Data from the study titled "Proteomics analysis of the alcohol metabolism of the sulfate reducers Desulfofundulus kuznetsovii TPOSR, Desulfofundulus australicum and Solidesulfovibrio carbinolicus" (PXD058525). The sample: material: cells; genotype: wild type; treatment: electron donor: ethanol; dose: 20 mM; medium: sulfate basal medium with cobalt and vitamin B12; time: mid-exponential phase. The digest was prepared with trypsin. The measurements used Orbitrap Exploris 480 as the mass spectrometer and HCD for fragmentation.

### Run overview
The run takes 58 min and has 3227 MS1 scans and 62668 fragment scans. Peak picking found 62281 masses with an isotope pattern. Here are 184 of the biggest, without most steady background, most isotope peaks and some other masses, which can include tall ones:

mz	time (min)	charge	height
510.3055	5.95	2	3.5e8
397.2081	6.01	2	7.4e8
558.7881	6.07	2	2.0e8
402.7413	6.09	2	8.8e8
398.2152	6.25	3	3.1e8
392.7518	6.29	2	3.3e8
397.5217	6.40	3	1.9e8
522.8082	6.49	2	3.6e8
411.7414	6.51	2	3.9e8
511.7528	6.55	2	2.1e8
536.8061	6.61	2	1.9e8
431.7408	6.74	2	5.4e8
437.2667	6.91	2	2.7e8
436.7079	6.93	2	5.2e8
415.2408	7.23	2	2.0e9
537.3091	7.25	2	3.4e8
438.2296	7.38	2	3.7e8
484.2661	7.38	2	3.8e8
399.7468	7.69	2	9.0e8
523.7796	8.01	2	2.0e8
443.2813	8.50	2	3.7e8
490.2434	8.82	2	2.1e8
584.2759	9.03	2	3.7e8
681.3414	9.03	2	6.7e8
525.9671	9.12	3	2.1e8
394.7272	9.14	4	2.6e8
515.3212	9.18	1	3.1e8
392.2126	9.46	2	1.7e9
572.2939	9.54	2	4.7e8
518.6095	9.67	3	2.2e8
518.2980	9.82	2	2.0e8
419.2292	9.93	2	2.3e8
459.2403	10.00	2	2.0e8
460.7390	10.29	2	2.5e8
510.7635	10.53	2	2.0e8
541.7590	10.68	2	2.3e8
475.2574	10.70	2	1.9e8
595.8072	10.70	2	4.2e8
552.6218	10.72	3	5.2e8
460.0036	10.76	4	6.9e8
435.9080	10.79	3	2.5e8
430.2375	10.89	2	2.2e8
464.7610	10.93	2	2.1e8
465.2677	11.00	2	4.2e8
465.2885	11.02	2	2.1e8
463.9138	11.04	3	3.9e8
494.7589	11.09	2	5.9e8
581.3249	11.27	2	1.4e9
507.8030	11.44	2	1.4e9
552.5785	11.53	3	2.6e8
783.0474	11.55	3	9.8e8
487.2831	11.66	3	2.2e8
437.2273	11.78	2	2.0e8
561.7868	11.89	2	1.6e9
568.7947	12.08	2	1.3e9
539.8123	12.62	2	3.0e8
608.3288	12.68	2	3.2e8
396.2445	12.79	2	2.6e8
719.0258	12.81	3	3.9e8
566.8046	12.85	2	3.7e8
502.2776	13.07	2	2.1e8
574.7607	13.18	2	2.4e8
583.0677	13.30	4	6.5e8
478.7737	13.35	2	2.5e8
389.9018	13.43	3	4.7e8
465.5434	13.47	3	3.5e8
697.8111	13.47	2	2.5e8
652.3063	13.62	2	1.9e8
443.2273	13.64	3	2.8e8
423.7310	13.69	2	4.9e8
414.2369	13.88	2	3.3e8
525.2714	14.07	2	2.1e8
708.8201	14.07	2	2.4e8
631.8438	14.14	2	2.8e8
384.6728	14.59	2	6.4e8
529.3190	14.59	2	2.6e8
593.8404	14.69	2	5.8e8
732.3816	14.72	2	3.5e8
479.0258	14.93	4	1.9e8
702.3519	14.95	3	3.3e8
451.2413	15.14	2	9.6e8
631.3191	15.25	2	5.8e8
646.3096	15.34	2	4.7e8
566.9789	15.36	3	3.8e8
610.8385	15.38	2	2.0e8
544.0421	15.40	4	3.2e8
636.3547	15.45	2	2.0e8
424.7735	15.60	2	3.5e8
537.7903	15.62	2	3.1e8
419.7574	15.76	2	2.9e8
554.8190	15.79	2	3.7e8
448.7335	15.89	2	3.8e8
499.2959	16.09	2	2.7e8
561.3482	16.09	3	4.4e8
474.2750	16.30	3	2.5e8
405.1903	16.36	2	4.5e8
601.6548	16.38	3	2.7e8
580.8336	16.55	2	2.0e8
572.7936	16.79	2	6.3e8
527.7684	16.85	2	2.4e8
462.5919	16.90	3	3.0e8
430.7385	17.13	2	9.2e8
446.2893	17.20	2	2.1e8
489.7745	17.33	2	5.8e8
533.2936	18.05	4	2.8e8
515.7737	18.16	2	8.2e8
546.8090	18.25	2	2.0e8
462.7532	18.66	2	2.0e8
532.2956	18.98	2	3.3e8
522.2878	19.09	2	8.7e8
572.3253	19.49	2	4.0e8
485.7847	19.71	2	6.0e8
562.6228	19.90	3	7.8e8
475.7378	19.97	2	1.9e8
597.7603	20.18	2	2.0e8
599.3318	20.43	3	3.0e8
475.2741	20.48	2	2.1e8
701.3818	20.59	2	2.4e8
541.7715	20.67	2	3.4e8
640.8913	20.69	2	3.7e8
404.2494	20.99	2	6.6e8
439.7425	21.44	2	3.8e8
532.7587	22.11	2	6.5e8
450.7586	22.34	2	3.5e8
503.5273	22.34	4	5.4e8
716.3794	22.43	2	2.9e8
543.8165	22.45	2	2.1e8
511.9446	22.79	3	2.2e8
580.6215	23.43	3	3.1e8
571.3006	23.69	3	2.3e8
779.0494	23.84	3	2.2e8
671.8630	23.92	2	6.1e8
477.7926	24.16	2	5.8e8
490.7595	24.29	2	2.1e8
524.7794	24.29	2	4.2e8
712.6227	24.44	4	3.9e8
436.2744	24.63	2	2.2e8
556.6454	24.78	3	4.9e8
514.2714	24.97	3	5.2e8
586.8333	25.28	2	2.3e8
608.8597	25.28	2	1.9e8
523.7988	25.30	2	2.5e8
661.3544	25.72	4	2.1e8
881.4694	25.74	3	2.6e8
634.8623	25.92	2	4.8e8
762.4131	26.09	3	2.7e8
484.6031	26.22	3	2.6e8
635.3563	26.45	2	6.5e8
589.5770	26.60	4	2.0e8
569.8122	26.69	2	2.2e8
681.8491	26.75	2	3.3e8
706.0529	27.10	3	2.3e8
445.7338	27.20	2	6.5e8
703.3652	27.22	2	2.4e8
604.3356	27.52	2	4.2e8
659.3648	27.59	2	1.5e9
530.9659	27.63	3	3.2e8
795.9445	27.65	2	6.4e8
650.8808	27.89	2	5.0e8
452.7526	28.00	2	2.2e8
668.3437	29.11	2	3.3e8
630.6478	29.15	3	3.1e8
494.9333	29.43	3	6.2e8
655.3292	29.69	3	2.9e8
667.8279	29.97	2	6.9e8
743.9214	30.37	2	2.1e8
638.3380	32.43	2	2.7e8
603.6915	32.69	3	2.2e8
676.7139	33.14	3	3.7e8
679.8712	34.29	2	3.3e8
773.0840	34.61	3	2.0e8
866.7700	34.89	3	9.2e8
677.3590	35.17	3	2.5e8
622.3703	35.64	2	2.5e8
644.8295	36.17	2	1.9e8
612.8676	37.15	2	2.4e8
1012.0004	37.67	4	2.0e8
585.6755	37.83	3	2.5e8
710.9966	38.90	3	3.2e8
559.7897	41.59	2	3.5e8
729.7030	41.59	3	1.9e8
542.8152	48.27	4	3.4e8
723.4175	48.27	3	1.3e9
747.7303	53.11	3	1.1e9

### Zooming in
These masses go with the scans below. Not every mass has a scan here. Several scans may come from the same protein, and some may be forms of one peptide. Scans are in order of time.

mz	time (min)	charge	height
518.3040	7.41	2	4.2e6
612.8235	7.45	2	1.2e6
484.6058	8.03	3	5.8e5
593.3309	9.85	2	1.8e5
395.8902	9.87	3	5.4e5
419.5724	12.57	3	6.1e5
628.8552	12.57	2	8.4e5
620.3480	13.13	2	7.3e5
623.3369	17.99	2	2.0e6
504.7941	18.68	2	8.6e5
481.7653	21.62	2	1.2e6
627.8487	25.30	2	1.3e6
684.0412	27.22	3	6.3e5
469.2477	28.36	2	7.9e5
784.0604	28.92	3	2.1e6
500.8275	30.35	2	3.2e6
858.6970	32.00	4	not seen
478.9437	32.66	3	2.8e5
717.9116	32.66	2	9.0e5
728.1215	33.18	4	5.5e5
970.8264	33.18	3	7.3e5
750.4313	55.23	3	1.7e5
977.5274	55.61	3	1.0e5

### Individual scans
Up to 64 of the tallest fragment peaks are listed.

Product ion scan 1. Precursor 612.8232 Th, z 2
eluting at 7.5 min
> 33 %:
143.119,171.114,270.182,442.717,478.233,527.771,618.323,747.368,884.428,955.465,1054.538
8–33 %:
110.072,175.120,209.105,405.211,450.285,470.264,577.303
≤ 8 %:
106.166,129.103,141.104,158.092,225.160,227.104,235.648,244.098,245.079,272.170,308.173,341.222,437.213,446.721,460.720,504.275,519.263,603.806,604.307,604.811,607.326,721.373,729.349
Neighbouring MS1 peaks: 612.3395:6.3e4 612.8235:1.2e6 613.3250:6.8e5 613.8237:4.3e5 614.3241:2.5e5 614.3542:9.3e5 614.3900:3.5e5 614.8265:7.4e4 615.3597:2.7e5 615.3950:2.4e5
Matched peaks:
m/z 110.072: immonium H
m/z 143.119: a2
m/z 158.092: y1-NH3
m/z 171.114: b2
m/z 175.120: y1
m/z 209.105: internal AH
m/z 270.182: b3
m/z 308.173: internal VAH
m/z 341.222: b4
m/z 405.211: y3
m/z 442.717: y7++
m/z 478.233: y8++
m/z 504.275: y4
m/z 519.263: y9-NH3++
m/z 527.771: y9++
m/z 577.303: y10++
m/z 604.307: precursor-NH3++
m/z 604.811: precursor-NH3++ 13C
m/z 607.326: b6
m/z 618.323: y5
m/z 721.373: b7
m/z 729.349: y6-H2O
m/z 747.368: y6
m/z 884.428: y7
m/z 955.465: y8
m/z 1054.538: y9
Best match: AVVAHENVTER (confidence 99%)

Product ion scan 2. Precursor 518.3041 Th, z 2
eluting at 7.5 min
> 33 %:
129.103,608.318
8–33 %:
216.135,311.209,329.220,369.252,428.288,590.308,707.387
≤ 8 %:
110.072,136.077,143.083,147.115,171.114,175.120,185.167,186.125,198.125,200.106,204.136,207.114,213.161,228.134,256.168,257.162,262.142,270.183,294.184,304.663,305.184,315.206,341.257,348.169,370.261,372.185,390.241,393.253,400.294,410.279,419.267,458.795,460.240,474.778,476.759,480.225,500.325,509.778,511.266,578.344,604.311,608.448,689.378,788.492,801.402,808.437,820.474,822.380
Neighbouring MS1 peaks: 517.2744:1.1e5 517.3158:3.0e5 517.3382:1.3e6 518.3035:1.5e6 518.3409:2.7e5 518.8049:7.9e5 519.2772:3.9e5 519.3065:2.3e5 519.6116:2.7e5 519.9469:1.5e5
Matched peaks:
m/z 175.120: y1
m/z 185.167: internal IV-CO
m/z 198.125: b2-H2O
m/z 213.161: internal IV
m/z 216.135: b2
m/z 270.183: b5-NH3++
m/z 304.663: y5++
m/z 311.209: b3-H2O
m/z 315.206: internal VKS
m/z 329.220: b3
m/z 341.257: internal IVK
m/z 400.294: a4
m/z 410.279: b4-H2O
m/z 428.288: b4
m/z 480.225: y4
m/z 590.308: y5-H2O
m/z 608.318: y5
m/z 689.378: y6-H2O
m/z 707.387: y6
m/z 820.474: y7
Best match: KSIVKSM[+15.9949]AR (confidence 99%)

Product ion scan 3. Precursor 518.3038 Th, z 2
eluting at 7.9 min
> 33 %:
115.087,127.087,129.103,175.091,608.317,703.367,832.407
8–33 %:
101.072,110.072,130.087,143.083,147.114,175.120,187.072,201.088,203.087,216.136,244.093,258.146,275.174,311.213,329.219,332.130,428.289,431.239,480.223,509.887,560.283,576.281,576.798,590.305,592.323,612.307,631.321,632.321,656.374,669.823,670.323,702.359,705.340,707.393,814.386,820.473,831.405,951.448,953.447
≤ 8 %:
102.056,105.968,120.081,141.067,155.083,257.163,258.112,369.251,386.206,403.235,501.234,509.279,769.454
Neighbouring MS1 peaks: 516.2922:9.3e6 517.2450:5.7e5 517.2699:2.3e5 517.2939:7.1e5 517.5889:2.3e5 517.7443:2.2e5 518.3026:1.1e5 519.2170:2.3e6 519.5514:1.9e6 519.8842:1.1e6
Same precursor as scan 2 and at about the same time. Recurring here: scan 2's b2, b3, b4, y1, y4, y5, y6 and y7.
Matched peaks:
m/z 175.120: y1
m/z 216.136: b2
m/z 311.213: b3-H2O
m/z 329.219: b3
m/z 428.289: b4
m/z 431.239: b8++
m/z 480.223: y4
m/z 590.305: y5-H2O
m/z 608.317: y5
m/z 707.393: y6
m/z 820.473: y7
Best match: KSIVKSM[+15.9949]AR (confidence 98%)
Probably mixed in: AMEAAEAANR [z=2] - b2 203.087, b3 332.130, y5 560.283, y6 631.321, y7 702.359

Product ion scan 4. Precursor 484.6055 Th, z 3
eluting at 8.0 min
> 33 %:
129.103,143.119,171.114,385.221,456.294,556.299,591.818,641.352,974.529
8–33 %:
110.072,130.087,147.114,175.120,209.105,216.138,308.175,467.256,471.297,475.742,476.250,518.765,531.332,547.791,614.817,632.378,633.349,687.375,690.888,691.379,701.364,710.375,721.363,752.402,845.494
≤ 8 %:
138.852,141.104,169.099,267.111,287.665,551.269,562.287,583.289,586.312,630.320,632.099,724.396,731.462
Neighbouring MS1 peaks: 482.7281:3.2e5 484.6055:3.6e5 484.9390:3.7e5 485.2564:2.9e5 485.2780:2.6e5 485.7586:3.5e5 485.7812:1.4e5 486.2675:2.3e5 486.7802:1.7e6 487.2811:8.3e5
Compared with scan 1, the neutral mass is about 227.16 Da heavier. Shared peaks include that scan's b2 and b7. Moved by the same mass, divided by the ion's charge: scan 1's y3 to 632.378 (y5 here), y5 to 845.494 (y7 here), y6 to 974.529 (y8 here), y7++ to 556.299 (y9++ here), y8++ to 591.818 (y10++ here).
Matched peaks:
m/z 110.072: immonium H
m/z 129.103: y1-H2O
m/z 130.087: y1-NH3
m/z 143.119: a2
m/z 147.114: y1
m/z 171.114: b2
m/z 209.105: internal AH
m/z 267.111: internal HE
m/z 308.175: y5-NH3++
m/z 385.221: internal ERV
m/z 531.332: y4
m/z 547.791: y9-NH3++
m/z 556.299: y9++
m/z 591.818: y10++
m/z 632.378: y5
m/z 641.352: y11++
m/z 690.888: y12++
m/z 721.363: b7
m/z 845.494: y7
m/z 974.529: y8
Best match: AVVAHENVTERVK (confidence 99%)

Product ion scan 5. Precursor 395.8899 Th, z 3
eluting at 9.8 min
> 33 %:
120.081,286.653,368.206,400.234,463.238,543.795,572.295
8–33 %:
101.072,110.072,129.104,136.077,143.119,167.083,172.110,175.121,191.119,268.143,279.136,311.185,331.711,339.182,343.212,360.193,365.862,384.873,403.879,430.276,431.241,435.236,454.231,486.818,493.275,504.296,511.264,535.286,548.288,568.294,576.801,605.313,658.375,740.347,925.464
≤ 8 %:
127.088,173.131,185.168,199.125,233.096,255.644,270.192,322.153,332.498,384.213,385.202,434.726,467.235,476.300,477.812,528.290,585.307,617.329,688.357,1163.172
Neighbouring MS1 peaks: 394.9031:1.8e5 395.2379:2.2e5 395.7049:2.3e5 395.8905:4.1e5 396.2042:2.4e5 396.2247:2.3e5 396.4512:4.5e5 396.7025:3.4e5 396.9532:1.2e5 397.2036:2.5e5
Matched peaks:
m/z 101.072: immonium Q
m/z 120.081: immonium F
m/z 172.110: y3++
m/z 173.131: a2
m/z 175.121: y1
m/z 343.212: y3
m/z 385.202: b7-NH3++
m/z 400.234: y4
m/z 476.300: a4
m/z 493.275: y9++
m/z 504.296: b4
m/z 511.264: y5-NH3
m/z 528.290: y5
m/z 535.286: y10-NH3++
m/z 543.795: y10++
m/z 568.294: y6-NH3
m/z 658.375: b6
Best match: VTRFPGQGPAR (confidence 99%)

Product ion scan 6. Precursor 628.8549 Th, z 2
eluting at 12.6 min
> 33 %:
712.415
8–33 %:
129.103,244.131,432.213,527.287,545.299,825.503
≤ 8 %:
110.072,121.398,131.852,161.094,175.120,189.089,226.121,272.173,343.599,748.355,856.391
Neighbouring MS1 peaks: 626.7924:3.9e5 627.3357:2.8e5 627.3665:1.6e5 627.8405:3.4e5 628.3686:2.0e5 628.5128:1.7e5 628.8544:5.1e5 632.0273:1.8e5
Matched peaks:
m/z 161.094: a2
m/z 175.120: y1
m/z 189.089: b2
m/z 244.131: internal DK
m/z 432.213: b4
m/z 527.287: b5-H2O
m/z 545.299: b5
m/z 712.415: y7
m/z 825.503: y8
Best match: TSDKLPAAQGLR (confidence 90%)

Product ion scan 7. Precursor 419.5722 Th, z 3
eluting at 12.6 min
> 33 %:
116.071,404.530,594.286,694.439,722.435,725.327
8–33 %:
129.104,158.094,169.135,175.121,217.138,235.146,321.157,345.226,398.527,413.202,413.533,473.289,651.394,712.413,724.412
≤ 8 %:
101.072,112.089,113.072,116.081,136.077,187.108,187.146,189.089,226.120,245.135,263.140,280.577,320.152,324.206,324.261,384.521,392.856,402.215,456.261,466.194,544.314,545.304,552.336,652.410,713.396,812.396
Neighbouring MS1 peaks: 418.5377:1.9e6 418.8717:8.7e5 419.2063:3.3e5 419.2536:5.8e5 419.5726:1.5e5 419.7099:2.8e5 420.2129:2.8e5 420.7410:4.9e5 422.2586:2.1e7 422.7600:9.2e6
Same neutral mass as scan 6, at another charge and at about the same time. Shared peaks include that scan's b2, b5, y1 and y7.
Matched peaks:
m/z 101.072: immonium Q
m/z 112.089: immonium R-NH3
m/z 158.094: y1-NH3
m/z 175.121: y1
m/z 189.089: b2
m/z 345.226: y3
m/z 456.261: y4-NH3
m/z 473.289: y4
m/z 544.314: y5
m/z 545.304: b5
m/z 712.413: y7
m/z 713.396: b7
Best match: TSDKLPAAQGLR (confidence 90%)

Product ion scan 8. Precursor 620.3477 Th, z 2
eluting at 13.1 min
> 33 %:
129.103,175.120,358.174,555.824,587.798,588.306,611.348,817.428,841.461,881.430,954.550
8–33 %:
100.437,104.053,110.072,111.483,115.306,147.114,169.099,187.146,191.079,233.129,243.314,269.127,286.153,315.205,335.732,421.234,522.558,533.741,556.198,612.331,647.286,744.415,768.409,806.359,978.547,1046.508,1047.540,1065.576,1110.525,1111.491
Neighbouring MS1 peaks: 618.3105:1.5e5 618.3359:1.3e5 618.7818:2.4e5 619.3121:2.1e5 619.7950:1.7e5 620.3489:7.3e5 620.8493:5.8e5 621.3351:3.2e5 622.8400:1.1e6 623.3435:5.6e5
Matched peaks:
m/z 175.120: y1
m/z 269.127: b2-NH3
m/z 286.153: b2
m/z 421.234: y8++
m/z 555.824: y10++
m/z 611.348: precursor-H2O++
m/z 744.415: y7
m/z 768.409: b7
m/z 841.461: y8
m/z 954.550: y9
m/z 978.547: b9
m/z 1065.576: b10
Best match: ERLPQGSPLSR (confidence 99%)

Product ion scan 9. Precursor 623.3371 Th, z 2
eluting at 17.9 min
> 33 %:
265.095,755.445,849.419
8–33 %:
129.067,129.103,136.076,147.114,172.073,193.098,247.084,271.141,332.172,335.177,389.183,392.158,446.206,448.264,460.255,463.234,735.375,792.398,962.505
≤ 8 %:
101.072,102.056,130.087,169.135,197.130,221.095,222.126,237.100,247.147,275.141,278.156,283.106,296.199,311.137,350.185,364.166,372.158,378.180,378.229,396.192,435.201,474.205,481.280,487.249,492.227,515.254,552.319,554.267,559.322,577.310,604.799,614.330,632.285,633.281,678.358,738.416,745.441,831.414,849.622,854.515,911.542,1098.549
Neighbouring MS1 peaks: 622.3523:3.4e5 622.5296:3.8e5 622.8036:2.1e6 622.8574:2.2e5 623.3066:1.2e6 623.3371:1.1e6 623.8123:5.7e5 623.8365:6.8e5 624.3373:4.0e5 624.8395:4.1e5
Matched peaks:
m/z 129.103: y1-H2O
m/z 130.087: y1-NH3
m/z 136.076: immonium Y
m/z 147.114: y1
m/z 193.098: a2
m/z 221.095: b2
m/z 271.141: internal NGV
m/z 296.199: internal VPV
m/z 364.166: a4
m/z 378.229: y8++
m/z 392.158: b4
m/z 460.255: y5
m/z 474.205: b5-NH3
m/z 481.280: internal PVVNA
m/z 552.319: internal PVVNAA
m/z 559.322: y6
m/z 614.330: precursor-H2O++
m/z 738.416: y8-NH3
m/z 755.445: y8
m/z 854.515: y9
m/z 911.542: y10
Best match: GYNGVPVVNAAGK (confidence 99%)

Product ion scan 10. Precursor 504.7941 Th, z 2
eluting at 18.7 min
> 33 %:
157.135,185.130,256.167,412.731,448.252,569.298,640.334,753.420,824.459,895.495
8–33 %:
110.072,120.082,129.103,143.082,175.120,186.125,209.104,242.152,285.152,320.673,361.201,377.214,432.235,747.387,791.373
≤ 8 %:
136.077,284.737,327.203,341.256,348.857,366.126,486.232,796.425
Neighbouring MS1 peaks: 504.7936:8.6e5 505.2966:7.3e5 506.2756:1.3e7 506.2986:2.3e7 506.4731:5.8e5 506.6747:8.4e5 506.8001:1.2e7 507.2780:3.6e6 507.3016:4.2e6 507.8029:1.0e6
Matched peaks:
m/z 110.072: immonium H
m/z 143.082: internal AA
m/z 157.135: a2
m/z 175.120: y1
m/z 185.130: b2
m/z 209.104: internal AH
m/z 256.167: b3
m/z 285.152: y4++
m/z 320.673: y5++
m/z 327.203: internal AALA
m/z 361.201: y2
m/z 377.214: y6++
m/z 412.731: y7++
m/z 432.235: y3
m/z 448.252: y8++
m/z 569.298: y4
m/z 640.334: y5
m/z 753.420: y6
m/z 824.459: y7
m/z 895.495: y8
Best match: LAALAHAWR (confidence 99%)

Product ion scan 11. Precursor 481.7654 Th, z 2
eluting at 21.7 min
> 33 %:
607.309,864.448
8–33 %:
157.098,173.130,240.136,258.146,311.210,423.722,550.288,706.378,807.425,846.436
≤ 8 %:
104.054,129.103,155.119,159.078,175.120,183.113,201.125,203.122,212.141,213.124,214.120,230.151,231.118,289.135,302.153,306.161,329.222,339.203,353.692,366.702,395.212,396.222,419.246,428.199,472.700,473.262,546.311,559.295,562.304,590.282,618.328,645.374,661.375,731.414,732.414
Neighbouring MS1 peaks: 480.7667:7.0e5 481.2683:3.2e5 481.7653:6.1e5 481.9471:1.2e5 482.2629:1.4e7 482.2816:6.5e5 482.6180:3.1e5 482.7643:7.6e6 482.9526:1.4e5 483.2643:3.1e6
Matched peaks:
m/z 104.054: immonium M
m/z 129.103: y1-H2O
m/z 203.122: a2
m/z 231.118: b2
m/z 302.153: b3
m/z 562.304: y5
m/z 661.375: y6
m/z 732.414: y7
Best match: MVAVGMLNK (confidence 60%)

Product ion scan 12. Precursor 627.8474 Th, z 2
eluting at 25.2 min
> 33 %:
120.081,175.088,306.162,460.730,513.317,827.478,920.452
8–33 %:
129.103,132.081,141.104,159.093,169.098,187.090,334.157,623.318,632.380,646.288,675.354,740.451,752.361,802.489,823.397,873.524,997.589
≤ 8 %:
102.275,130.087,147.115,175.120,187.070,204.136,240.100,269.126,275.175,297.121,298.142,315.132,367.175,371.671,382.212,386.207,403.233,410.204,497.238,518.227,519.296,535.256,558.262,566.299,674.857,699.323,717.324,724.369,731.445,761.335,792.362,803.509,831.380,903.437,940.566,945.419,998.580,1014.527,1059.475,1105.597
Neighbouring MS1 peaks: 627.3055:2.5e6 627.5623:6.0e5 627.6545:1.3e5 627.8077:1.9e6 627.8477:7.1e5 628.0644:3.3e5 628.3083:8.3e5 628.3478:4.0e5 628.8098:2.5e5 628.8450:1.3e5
Matched peaks:
m/z 175.120: y1
m/z 187.070: b2
m/z 240.100: b3-H2O
m/z 297.121: b4-H2O
m/z 315.132: b4
m/z 410.204: b5-H2O
m/z 497.238: b6-H2O
m/z 513.317: y4
m/z 724.369: b8-H2O
m/z 740.451: y6
m/z 827.478: y7
m/z 940.566: y8
m/z 997.589: y9
Best match: EGAGLSNIPQLR (confidence 99%)
Probably mixed in: FWPAEGYQAGK [z=2] - y1 147.115, y2 204.136, y3 275.175, b2 334.157, y4 403.233, y5 566.299, y6 623.318, y7 752.361, y8 823.397, y9 920.452

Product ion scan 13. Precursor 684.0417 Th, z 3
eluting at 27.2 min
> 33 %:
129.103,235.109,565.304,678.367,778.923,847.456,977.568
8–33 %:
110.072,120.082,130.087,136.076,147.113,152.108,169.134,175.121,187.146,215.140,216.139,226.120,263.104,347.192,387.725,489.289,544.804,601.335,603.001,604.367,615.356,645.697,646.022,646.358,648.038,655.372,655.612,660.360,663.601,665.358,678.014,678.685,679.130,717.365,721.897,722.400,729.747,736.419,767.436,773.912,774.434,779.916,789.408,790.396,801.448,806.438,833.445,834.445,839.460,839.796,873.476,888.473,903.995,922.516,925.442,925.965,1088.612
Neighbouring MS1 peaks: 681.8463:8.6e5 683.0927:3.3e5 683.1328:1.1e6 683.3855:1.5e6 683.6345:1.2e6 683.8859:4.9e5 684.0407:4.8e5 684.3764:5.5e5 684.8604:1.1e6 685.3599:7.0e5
Matched peaks:
m/z 110.072: immonium H
m/z 120.082: immonium F
m/z 175.121: y1
m/z 216.139: a2
m/z 226.120: b2-H2O
m/z 387.725: y7++
m/z 565.304: y16+++
m/z 601.335: y12++
m/z 603.001: y17+++
m/z 645.697: y18+++
m/z 665.358: y13++
m/z 678.367: precursor-NH3+++
m/z 721.897: y14++
m/z 722.400: y14++ 13C
m/z 774.434: y7
m/z 778.923: y15++
m/z 847.456: y16++
m/z 903.995: y17++
Best match: DKLHNLQAAVADFAGRPAR (confidence 90%)

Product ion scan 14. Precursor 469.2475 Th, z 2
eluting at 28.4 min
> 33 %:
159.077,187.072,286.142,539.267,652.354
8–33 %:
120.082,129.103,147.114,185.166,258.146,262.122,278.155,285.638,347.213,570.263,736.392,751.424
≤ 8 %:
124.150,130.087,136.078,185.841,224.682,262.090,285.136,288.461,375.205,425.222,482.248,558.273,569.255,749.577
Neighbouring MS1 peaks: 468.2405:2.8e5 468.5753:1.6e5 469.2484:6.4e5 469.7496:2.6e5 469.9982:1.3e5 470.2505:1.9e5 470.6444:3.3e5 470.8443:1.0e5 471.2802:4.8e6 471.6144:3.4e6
Matched peaks:
m/z 120.082: immonium F
m/z 129.103: y1-H2O
m/z 130.087: y1-NH3
m/z 147.114: y1
m/z 159.077: a2
m/z 187.072: b2
m/z 258.146: a3
m/z 262.122: internal GGF
m/z 278.155: y2
m/z 286.142: b3
m/z 375.205: internal LGGF
m/z 425.222: y3
m/z 482.248: y4
m/z 539.267: y5
m/z 652.354: y6
m/z 751.424: y7
Best match: DAVLGGFMK (confidence 99%)

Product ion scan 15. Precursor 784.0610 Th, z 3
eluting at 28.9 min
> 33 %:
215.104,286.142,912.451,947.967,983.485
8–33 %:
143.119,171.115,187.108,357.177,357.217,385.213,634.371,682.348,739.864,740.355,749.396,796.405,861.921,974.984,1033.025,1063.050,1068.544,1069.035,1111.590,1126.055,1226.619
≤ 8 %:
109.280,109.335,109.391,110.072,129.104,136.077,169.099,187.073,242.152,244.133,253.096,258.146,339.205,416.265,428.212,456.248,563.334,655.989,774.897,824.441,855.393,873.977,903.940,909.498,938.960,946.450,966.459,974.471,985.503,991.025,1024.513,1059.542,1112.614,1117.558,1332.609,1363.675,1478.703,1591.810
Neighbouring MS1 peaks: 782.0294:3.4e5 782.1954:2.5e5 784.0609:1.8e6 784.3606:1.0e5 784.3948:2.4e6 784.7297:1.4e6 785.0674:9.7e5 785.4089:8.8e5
Matched peaks:
m/z 110.072: immonium H
m/z 136.077: immonium Y
m/z 143.119: internal AV-CO
m/z 171.115: internal AV
m/z 187.073: internal DA
m/z 187.108: a2
m/z 215.104: b2
m/z 242.152: internal AVA
m/z 244.133: internal DK
m/z 253.096: internal DH
m/z 258.146: a3
m/z 286.142: b3
m/z 357.177: internal DAVA
m/z 357.217: a4
m/z 385.213: b4
m/z 416.265: y4
m/z 456.248: b5
m/z 563.334: y5
m/z 634.371: y6
m/z 682.348: y12++
m/z 739.864: y13++
m/z 749.396: y7
m/z 796.405: y14++
m/z 861.921: y15++
m/z 903.940: y16-NH3++
m/z 912.451: y8
m/z 938.960: y17-H2O++
m/z 947.967: y17++
m/z 966.459: y9-NH3
m/z 974.471: y18-H2O++
m/z 974.984: y18-NH3++
m/z 983.485: y9
m/z 1024.513: y19-NH3++
m/z 1033.025: y19++
m/z 1059.542: y20-H2O++
m/z 1068.544: y20++
m/z 1111.590: y10
m/z 1117.558: y21-NH3++
m/z 1126.055: y21++
m/z 1226.619: y11
m/z 1363.675: y12
m/z 1478.703: y13
m/z 1591.810: y14
Best match: VDAVAATMIDHDKAYDAFAIRG (confidence 99%)

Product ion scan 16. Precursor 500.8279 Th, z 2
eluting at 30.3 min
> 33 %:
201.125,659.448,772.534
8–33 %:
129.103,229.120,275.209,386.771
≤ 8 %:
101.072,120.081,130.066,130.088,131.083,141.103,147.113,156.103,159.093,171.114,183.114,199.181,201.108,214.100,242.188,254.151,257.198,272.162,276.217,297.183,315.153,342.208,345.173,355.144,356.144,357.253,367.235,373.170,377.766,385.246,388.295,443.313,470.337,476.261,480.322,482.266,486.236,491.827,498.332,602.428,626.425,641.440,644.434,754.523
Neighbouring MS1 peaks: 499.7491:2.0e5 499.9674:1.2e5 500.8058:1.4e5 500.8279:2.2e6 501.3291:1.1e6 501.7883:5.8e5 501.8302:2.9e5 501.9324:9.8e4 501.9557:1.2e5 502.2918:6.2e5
Matched peaks:
m/z 129.103: y1-H2O
m/z 130.088: y1-NH3
m/z 147.113: y1
m/z 171.114: internal LG
m/z 201.125: a2
m/z 229.120: b2
m/z 242.188: internal LK
m/z 254.151: internal LGT-H2O
m/z 257.198: y2-H2O
m/z 272.162: internal LGT
m/z 275.209: y2
m/z 342.208: b3
m/z 377.766: y7-H2O++
m/z 385.246: internal ILGT
m/z 386.771: y7++
m/z 388.295: y3
m/z 443.313: y8++
m/z 482.266: b5-H2O
m/z 602.428: y5
m/z 641.440: y6-H2O
m/z 659.448: y6
m/z 754.523: y7-H2O
m/z 772.534: y7
Best match: DILGTLLKK (confidence 99%)

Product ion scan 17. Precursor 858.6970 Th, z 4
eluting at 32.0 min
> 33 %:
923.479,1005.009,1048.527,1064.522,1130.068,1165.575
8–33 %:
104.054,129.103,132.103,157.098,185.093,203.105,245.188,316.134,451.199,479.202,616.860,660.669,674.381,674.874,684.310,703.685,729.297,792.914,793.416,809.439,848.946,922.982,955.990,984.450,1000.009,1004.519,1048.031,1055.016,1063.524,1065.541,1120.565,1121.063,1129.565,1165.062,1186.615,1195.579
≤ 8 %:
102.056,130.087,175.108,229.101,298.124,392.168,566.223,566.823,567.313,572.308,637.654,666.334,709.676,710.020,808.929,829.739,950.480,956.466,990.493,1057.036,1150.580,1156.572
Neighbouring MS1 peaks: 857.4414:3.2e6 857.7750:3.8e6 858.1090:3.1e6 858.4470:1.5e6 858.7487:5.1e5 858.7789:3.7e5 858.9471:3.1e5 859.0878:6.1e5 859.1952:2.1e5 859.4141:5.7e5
Matched peaks: nothing assigned
Best match: no reliable match

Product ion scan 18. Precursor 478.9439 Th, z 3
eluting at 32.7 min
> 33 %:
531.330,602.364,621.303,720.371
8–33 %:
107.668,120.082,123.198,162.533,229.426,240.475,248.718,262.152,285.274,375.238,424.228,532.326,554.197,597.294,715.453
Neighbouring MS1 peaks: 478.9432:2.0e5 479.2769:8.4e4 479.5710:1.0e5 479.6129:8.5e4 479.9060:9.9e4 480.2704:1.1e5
Matched peaks:
m/z 262.152: y2
m/z 375.238: y3
m/z 531.330: y5
m/z 602.364: y6
m/z 621.303: b6
m/z 715.453: y7
m/z 720.371: b7
Best match: HGPSLEVLAGVLSR (confidence 90%)

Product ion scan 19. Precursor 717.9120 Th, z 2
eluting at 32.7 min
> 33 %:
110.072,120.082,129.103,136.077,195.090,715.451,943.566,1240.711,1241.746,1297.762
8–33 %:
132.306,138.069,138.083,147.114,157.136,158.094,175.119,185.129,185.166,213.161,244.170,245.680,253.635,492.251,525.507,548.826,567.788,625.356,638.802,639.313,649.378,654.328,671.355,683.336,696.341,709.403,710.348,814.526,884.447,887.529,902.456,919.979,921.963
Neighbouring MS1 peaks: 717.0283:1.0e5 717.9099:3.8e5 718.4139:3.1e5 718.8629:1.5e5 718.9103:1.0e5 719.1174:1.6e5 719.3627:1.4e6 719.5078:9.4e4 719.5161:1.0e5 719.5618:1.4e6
Matched peaks:
m/z 110.072: immonium H
m/z 157.136: internal LA-CO
m/z 158.094: y1-NH3
m/z 175.119: y1
m/z 185.129: internal LA
m/z 185.166: internal VL-CO
m/z 195.090: b2
m/z 213.161: internal VL
m/z 492.251: b5
m/z 649.378: y13++
m/z 709.403: precursor-NH3++
m/z 715.451: y7
m/z 814.526: y8
m/z 943.566: y9
m/z 1240.711: y12
m/z 1297.762: y13
Best match: HGPSLEVLAGVLSR (confidence 90%)

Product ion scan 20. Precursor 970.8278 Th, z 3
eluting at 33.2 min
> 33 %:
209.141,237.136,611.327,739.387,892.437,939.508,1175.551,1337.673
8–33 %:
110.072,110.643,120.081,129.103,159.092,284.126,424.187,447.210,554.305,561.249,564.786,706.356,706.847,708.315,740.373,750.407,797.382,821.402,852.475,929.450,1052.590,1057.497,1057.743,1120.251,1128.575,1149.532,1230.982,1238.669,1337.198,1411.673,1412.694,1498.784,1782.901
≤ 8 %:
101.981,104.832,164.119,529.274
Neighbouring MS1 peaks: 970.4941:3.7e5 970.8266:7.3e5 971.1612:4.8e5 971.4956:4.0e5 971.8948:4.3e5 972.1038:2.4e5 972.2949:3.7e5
Matched peaks:
m/z 110.072: immonium H
m/z 120.081: immonium F
m/z 159.092: immonium W
m/z 209.141: a2
m/z 237.136: b2
m/z 284.126: internal PAD
m/z 424.187: internal PGGPD
m/z 529.274: b10++
m/z 554.305: y5
m/z 561.249: internal PGGPDH
m/z 564.786: b11++
m/z 611.327: y6
m/z 706.356: b14++
m/z 739.387: y7
m/z 797.382: b8
m/z 852.475: y8
m/z 929.450: b17++
m/z 939.508: y9
m/z 1052.590: y10
m/z 1128.575: b11
m/z 1238.669: y11
m/z 1337.198: y25++
m/z 1411.673: b14
m/z 1498.784: y13
Best match: HVPGGPDHFLAPADPYWLSLQGPQGPR at M+1 (confidence 90%)

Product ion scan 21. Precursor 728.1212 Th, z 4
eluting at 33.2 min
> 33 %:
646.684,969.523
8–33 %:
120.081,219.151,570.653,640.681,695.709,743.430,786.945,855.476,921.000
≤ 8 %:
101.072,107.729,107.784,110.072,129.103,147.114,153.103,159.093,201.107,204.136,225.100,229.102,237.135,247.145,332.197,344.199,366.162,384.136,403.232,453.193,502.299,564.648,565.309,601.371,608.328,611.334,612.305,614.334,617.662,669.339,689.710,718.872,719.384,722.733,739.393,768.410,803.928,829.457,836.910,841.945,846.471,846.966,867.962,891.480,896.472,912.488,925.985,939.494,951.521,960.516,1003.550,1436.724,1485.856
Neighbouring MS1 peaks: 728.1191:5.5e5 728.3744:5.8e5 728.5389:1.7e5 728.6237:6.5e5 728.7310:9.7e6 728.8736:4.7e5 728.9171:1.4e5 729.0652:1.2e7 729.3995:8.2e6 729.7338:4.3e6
Matched peaks:
m/z 101.072: immonium Q
m/z 110.072: immonium H
m/z 120.081: immonium F
m/z 159.093: immonium W
m/z 237.135: b2
m/z 611.334: y6
m/z 739.393: y7
m/z 939.494: y9
Best match: HVPGGPDHFLAPADPYWLSLQGPQGPR (confidence 60%)

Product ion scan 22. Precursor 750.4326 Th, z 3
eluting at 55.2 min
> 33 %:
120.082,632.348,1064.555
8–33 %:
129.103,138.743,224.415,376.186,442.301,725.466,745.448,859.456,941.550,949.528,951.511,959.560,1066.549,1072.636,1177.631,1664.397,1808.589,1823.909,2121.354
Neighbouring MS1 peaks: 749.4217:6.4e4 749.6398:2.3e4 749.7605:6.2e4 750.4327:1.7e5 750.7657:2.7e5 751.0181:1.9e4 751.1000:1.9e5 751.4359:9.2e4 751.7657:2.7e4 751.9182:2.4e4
Matched peaks:
m/z 120.082: immonium F
m/z 129.103: y1-H2O
m/z 442.301: b4
m/z 632.348: y6
m/z 725.466: b7
m/z 941.550: b9-H2O
m/z 949.528: y9
m/z 959.560: b9
m/z 1064.555: y10
m/z 1072.636: b10
m/z 1177.631: y11
Best match: KLSLPSVFSLLDGFIPLGSMK (confidence 90%)

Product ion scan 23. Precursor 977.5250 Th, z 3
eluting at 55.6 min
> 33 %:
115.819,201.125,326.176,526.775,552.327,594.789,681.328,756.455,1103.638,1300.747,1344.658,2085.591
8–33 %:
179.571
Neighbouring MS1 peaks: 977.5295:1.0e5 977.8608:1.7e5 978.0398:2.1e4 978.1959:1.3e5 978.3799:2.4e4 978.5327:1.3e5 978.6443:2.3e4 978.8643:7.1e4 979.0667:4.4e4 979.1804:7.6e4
Matched peaks:
m/z 201.125: b2
m/z 326.176: internal PVE
m/z 552.327: y10++
m/z 1103.638: y10
m/z 1344.658: b12
Best match: TVMVQEPFSPVELLQEPVLLFQGMAK (confidence 60%)

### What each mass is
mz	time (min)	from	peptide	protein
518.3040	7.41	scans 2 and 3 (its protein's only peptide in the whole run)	KSIVKSM[+15.9949]AR	Probable membrane transporter protein (A0A1M4ZSI6) (rests on one peptide)
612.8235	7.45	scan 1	AVVAHENVTER	Sensory/regulatory protein RpfC (A0A4P6HHJ7)
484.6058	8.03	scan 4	AVVAHENVTERVK	Sensory/regulatory protein RpfC (A0A4P6HHJ7)
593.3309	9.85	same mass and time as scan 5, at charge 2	VTRFPGQGPAR	Sensory/regulatory protein RpfC (A0A4P6HHJ7)
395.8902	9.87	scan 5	VTRFPGQGPAR	Sensory/regulatory protein RpfC (A0A4P6HHJ7)
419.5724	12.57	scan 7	TSDKLPAAQGLR	Sensory/regulatory protein RpfC (A0A4P6HHJ7)
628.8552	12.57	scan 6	TSDKLPAAQGLR	Sensory/regulatory protein RpfC (A0A4P6HHJ7)
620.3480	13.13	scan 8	ERLPQGSPLSR	Acylphosphatase (A0A4P6HUR8)
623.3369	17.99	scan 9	GYNGVPVVNAAGK	CBS domain-containing protein (A0A4P6HKP3)
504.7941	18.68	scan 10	LAALAHAWR	WalW protein (A0A4P6HGF5)
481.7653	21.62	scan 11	MVAVGMLNK (uncertain)	Sensory/regulatory protein RpfC (A0A4P6HHJ7), if the peptide is right
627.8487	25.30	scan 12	EGAGLSNIPQLR	WalW protein (A0A4P6HGF5)
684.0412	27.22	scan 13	DKLHNLQAAVADFAGRPAR	WalW protein (A0A4P6HGF5)
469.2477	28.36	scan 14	DAVLGGFMK	WalW protein (A0A4P6HGF5)
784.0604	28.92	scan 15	VDAVAATMIDHDKAYDAFAIRG	Acylphosphatase (A0A4P6HUR8)
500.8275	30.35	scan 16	DILGTLLKK	CBS domain-containing protein (A0A4P6HKP3)
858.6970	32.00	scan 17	unlabelled	-
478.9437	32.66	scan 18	HGPSLEVLAGVLSR	WalW protein (A0A4P6HGF5)
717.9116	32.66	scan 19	HGPSLEVLAGVLSR	WalW protein (A0A4P6HGF5)
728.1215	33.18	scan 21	HVPGGPDHFLAPADPYWLSLQGPQGPR (uncertain)	WalW protein (A0A4P6HGF5), if the peptide is right
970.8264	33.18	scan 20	HVPGGPDHFLAPADPYWLSLQGPQGPR at M+1	WalW protein (A0A4P6HGF5)
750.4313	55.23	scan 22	KLSLPSVFSLLDGFIPLGSMK	CBS domain-containing protein (A0A4P6HKP3)
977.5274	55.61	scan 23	TVMVQEPFSPVELLQEPVLLFQGMAK (uncertain)	Sensory/regulatory protein RpfC (A0A4P6HHJ7), if the peptide is right

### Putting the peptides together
- Scans 1, 4, 5, 6 and 7: 4 peptides of Sensory/regulatory protein RpfC (C3Y92_04155, A0A4P6HHJ7, Solidesulfovibrio carbinolicus). These scans cover residues 2-13 and 300-323 of its 721 residues. Scans 11 and 23 may belong here too.
- Scans 8 and 15: 2 peptides of Acylphosphatase (C3Y92_19185, A0A4P6HUR8, Solidesulfovibrio carbinolicus). These scans cover residues 64-96 of its 96 residues.
- Scans 9, 16 and 22: 3 peptides of CBS domain-containing protein (C3Y92_08170, A0A4P6HKP3, Solidesulfovibrio carbinolicus). These scans cover residues 32-44, 60-80 and 142-150 of its 150 residues.
- Scans 10, 12, 13, 14, 18, 19 and 20: 6 peptides of WalW protein (C3Y92_01675, A0A4P6HGF5, Solidesulfovibrio carbinolicus). These scans cover residues 27-38, 62-75, 113-131, 164-190, 221-229 and 247-255 of its 334 residues. Scan 21 may belong here too.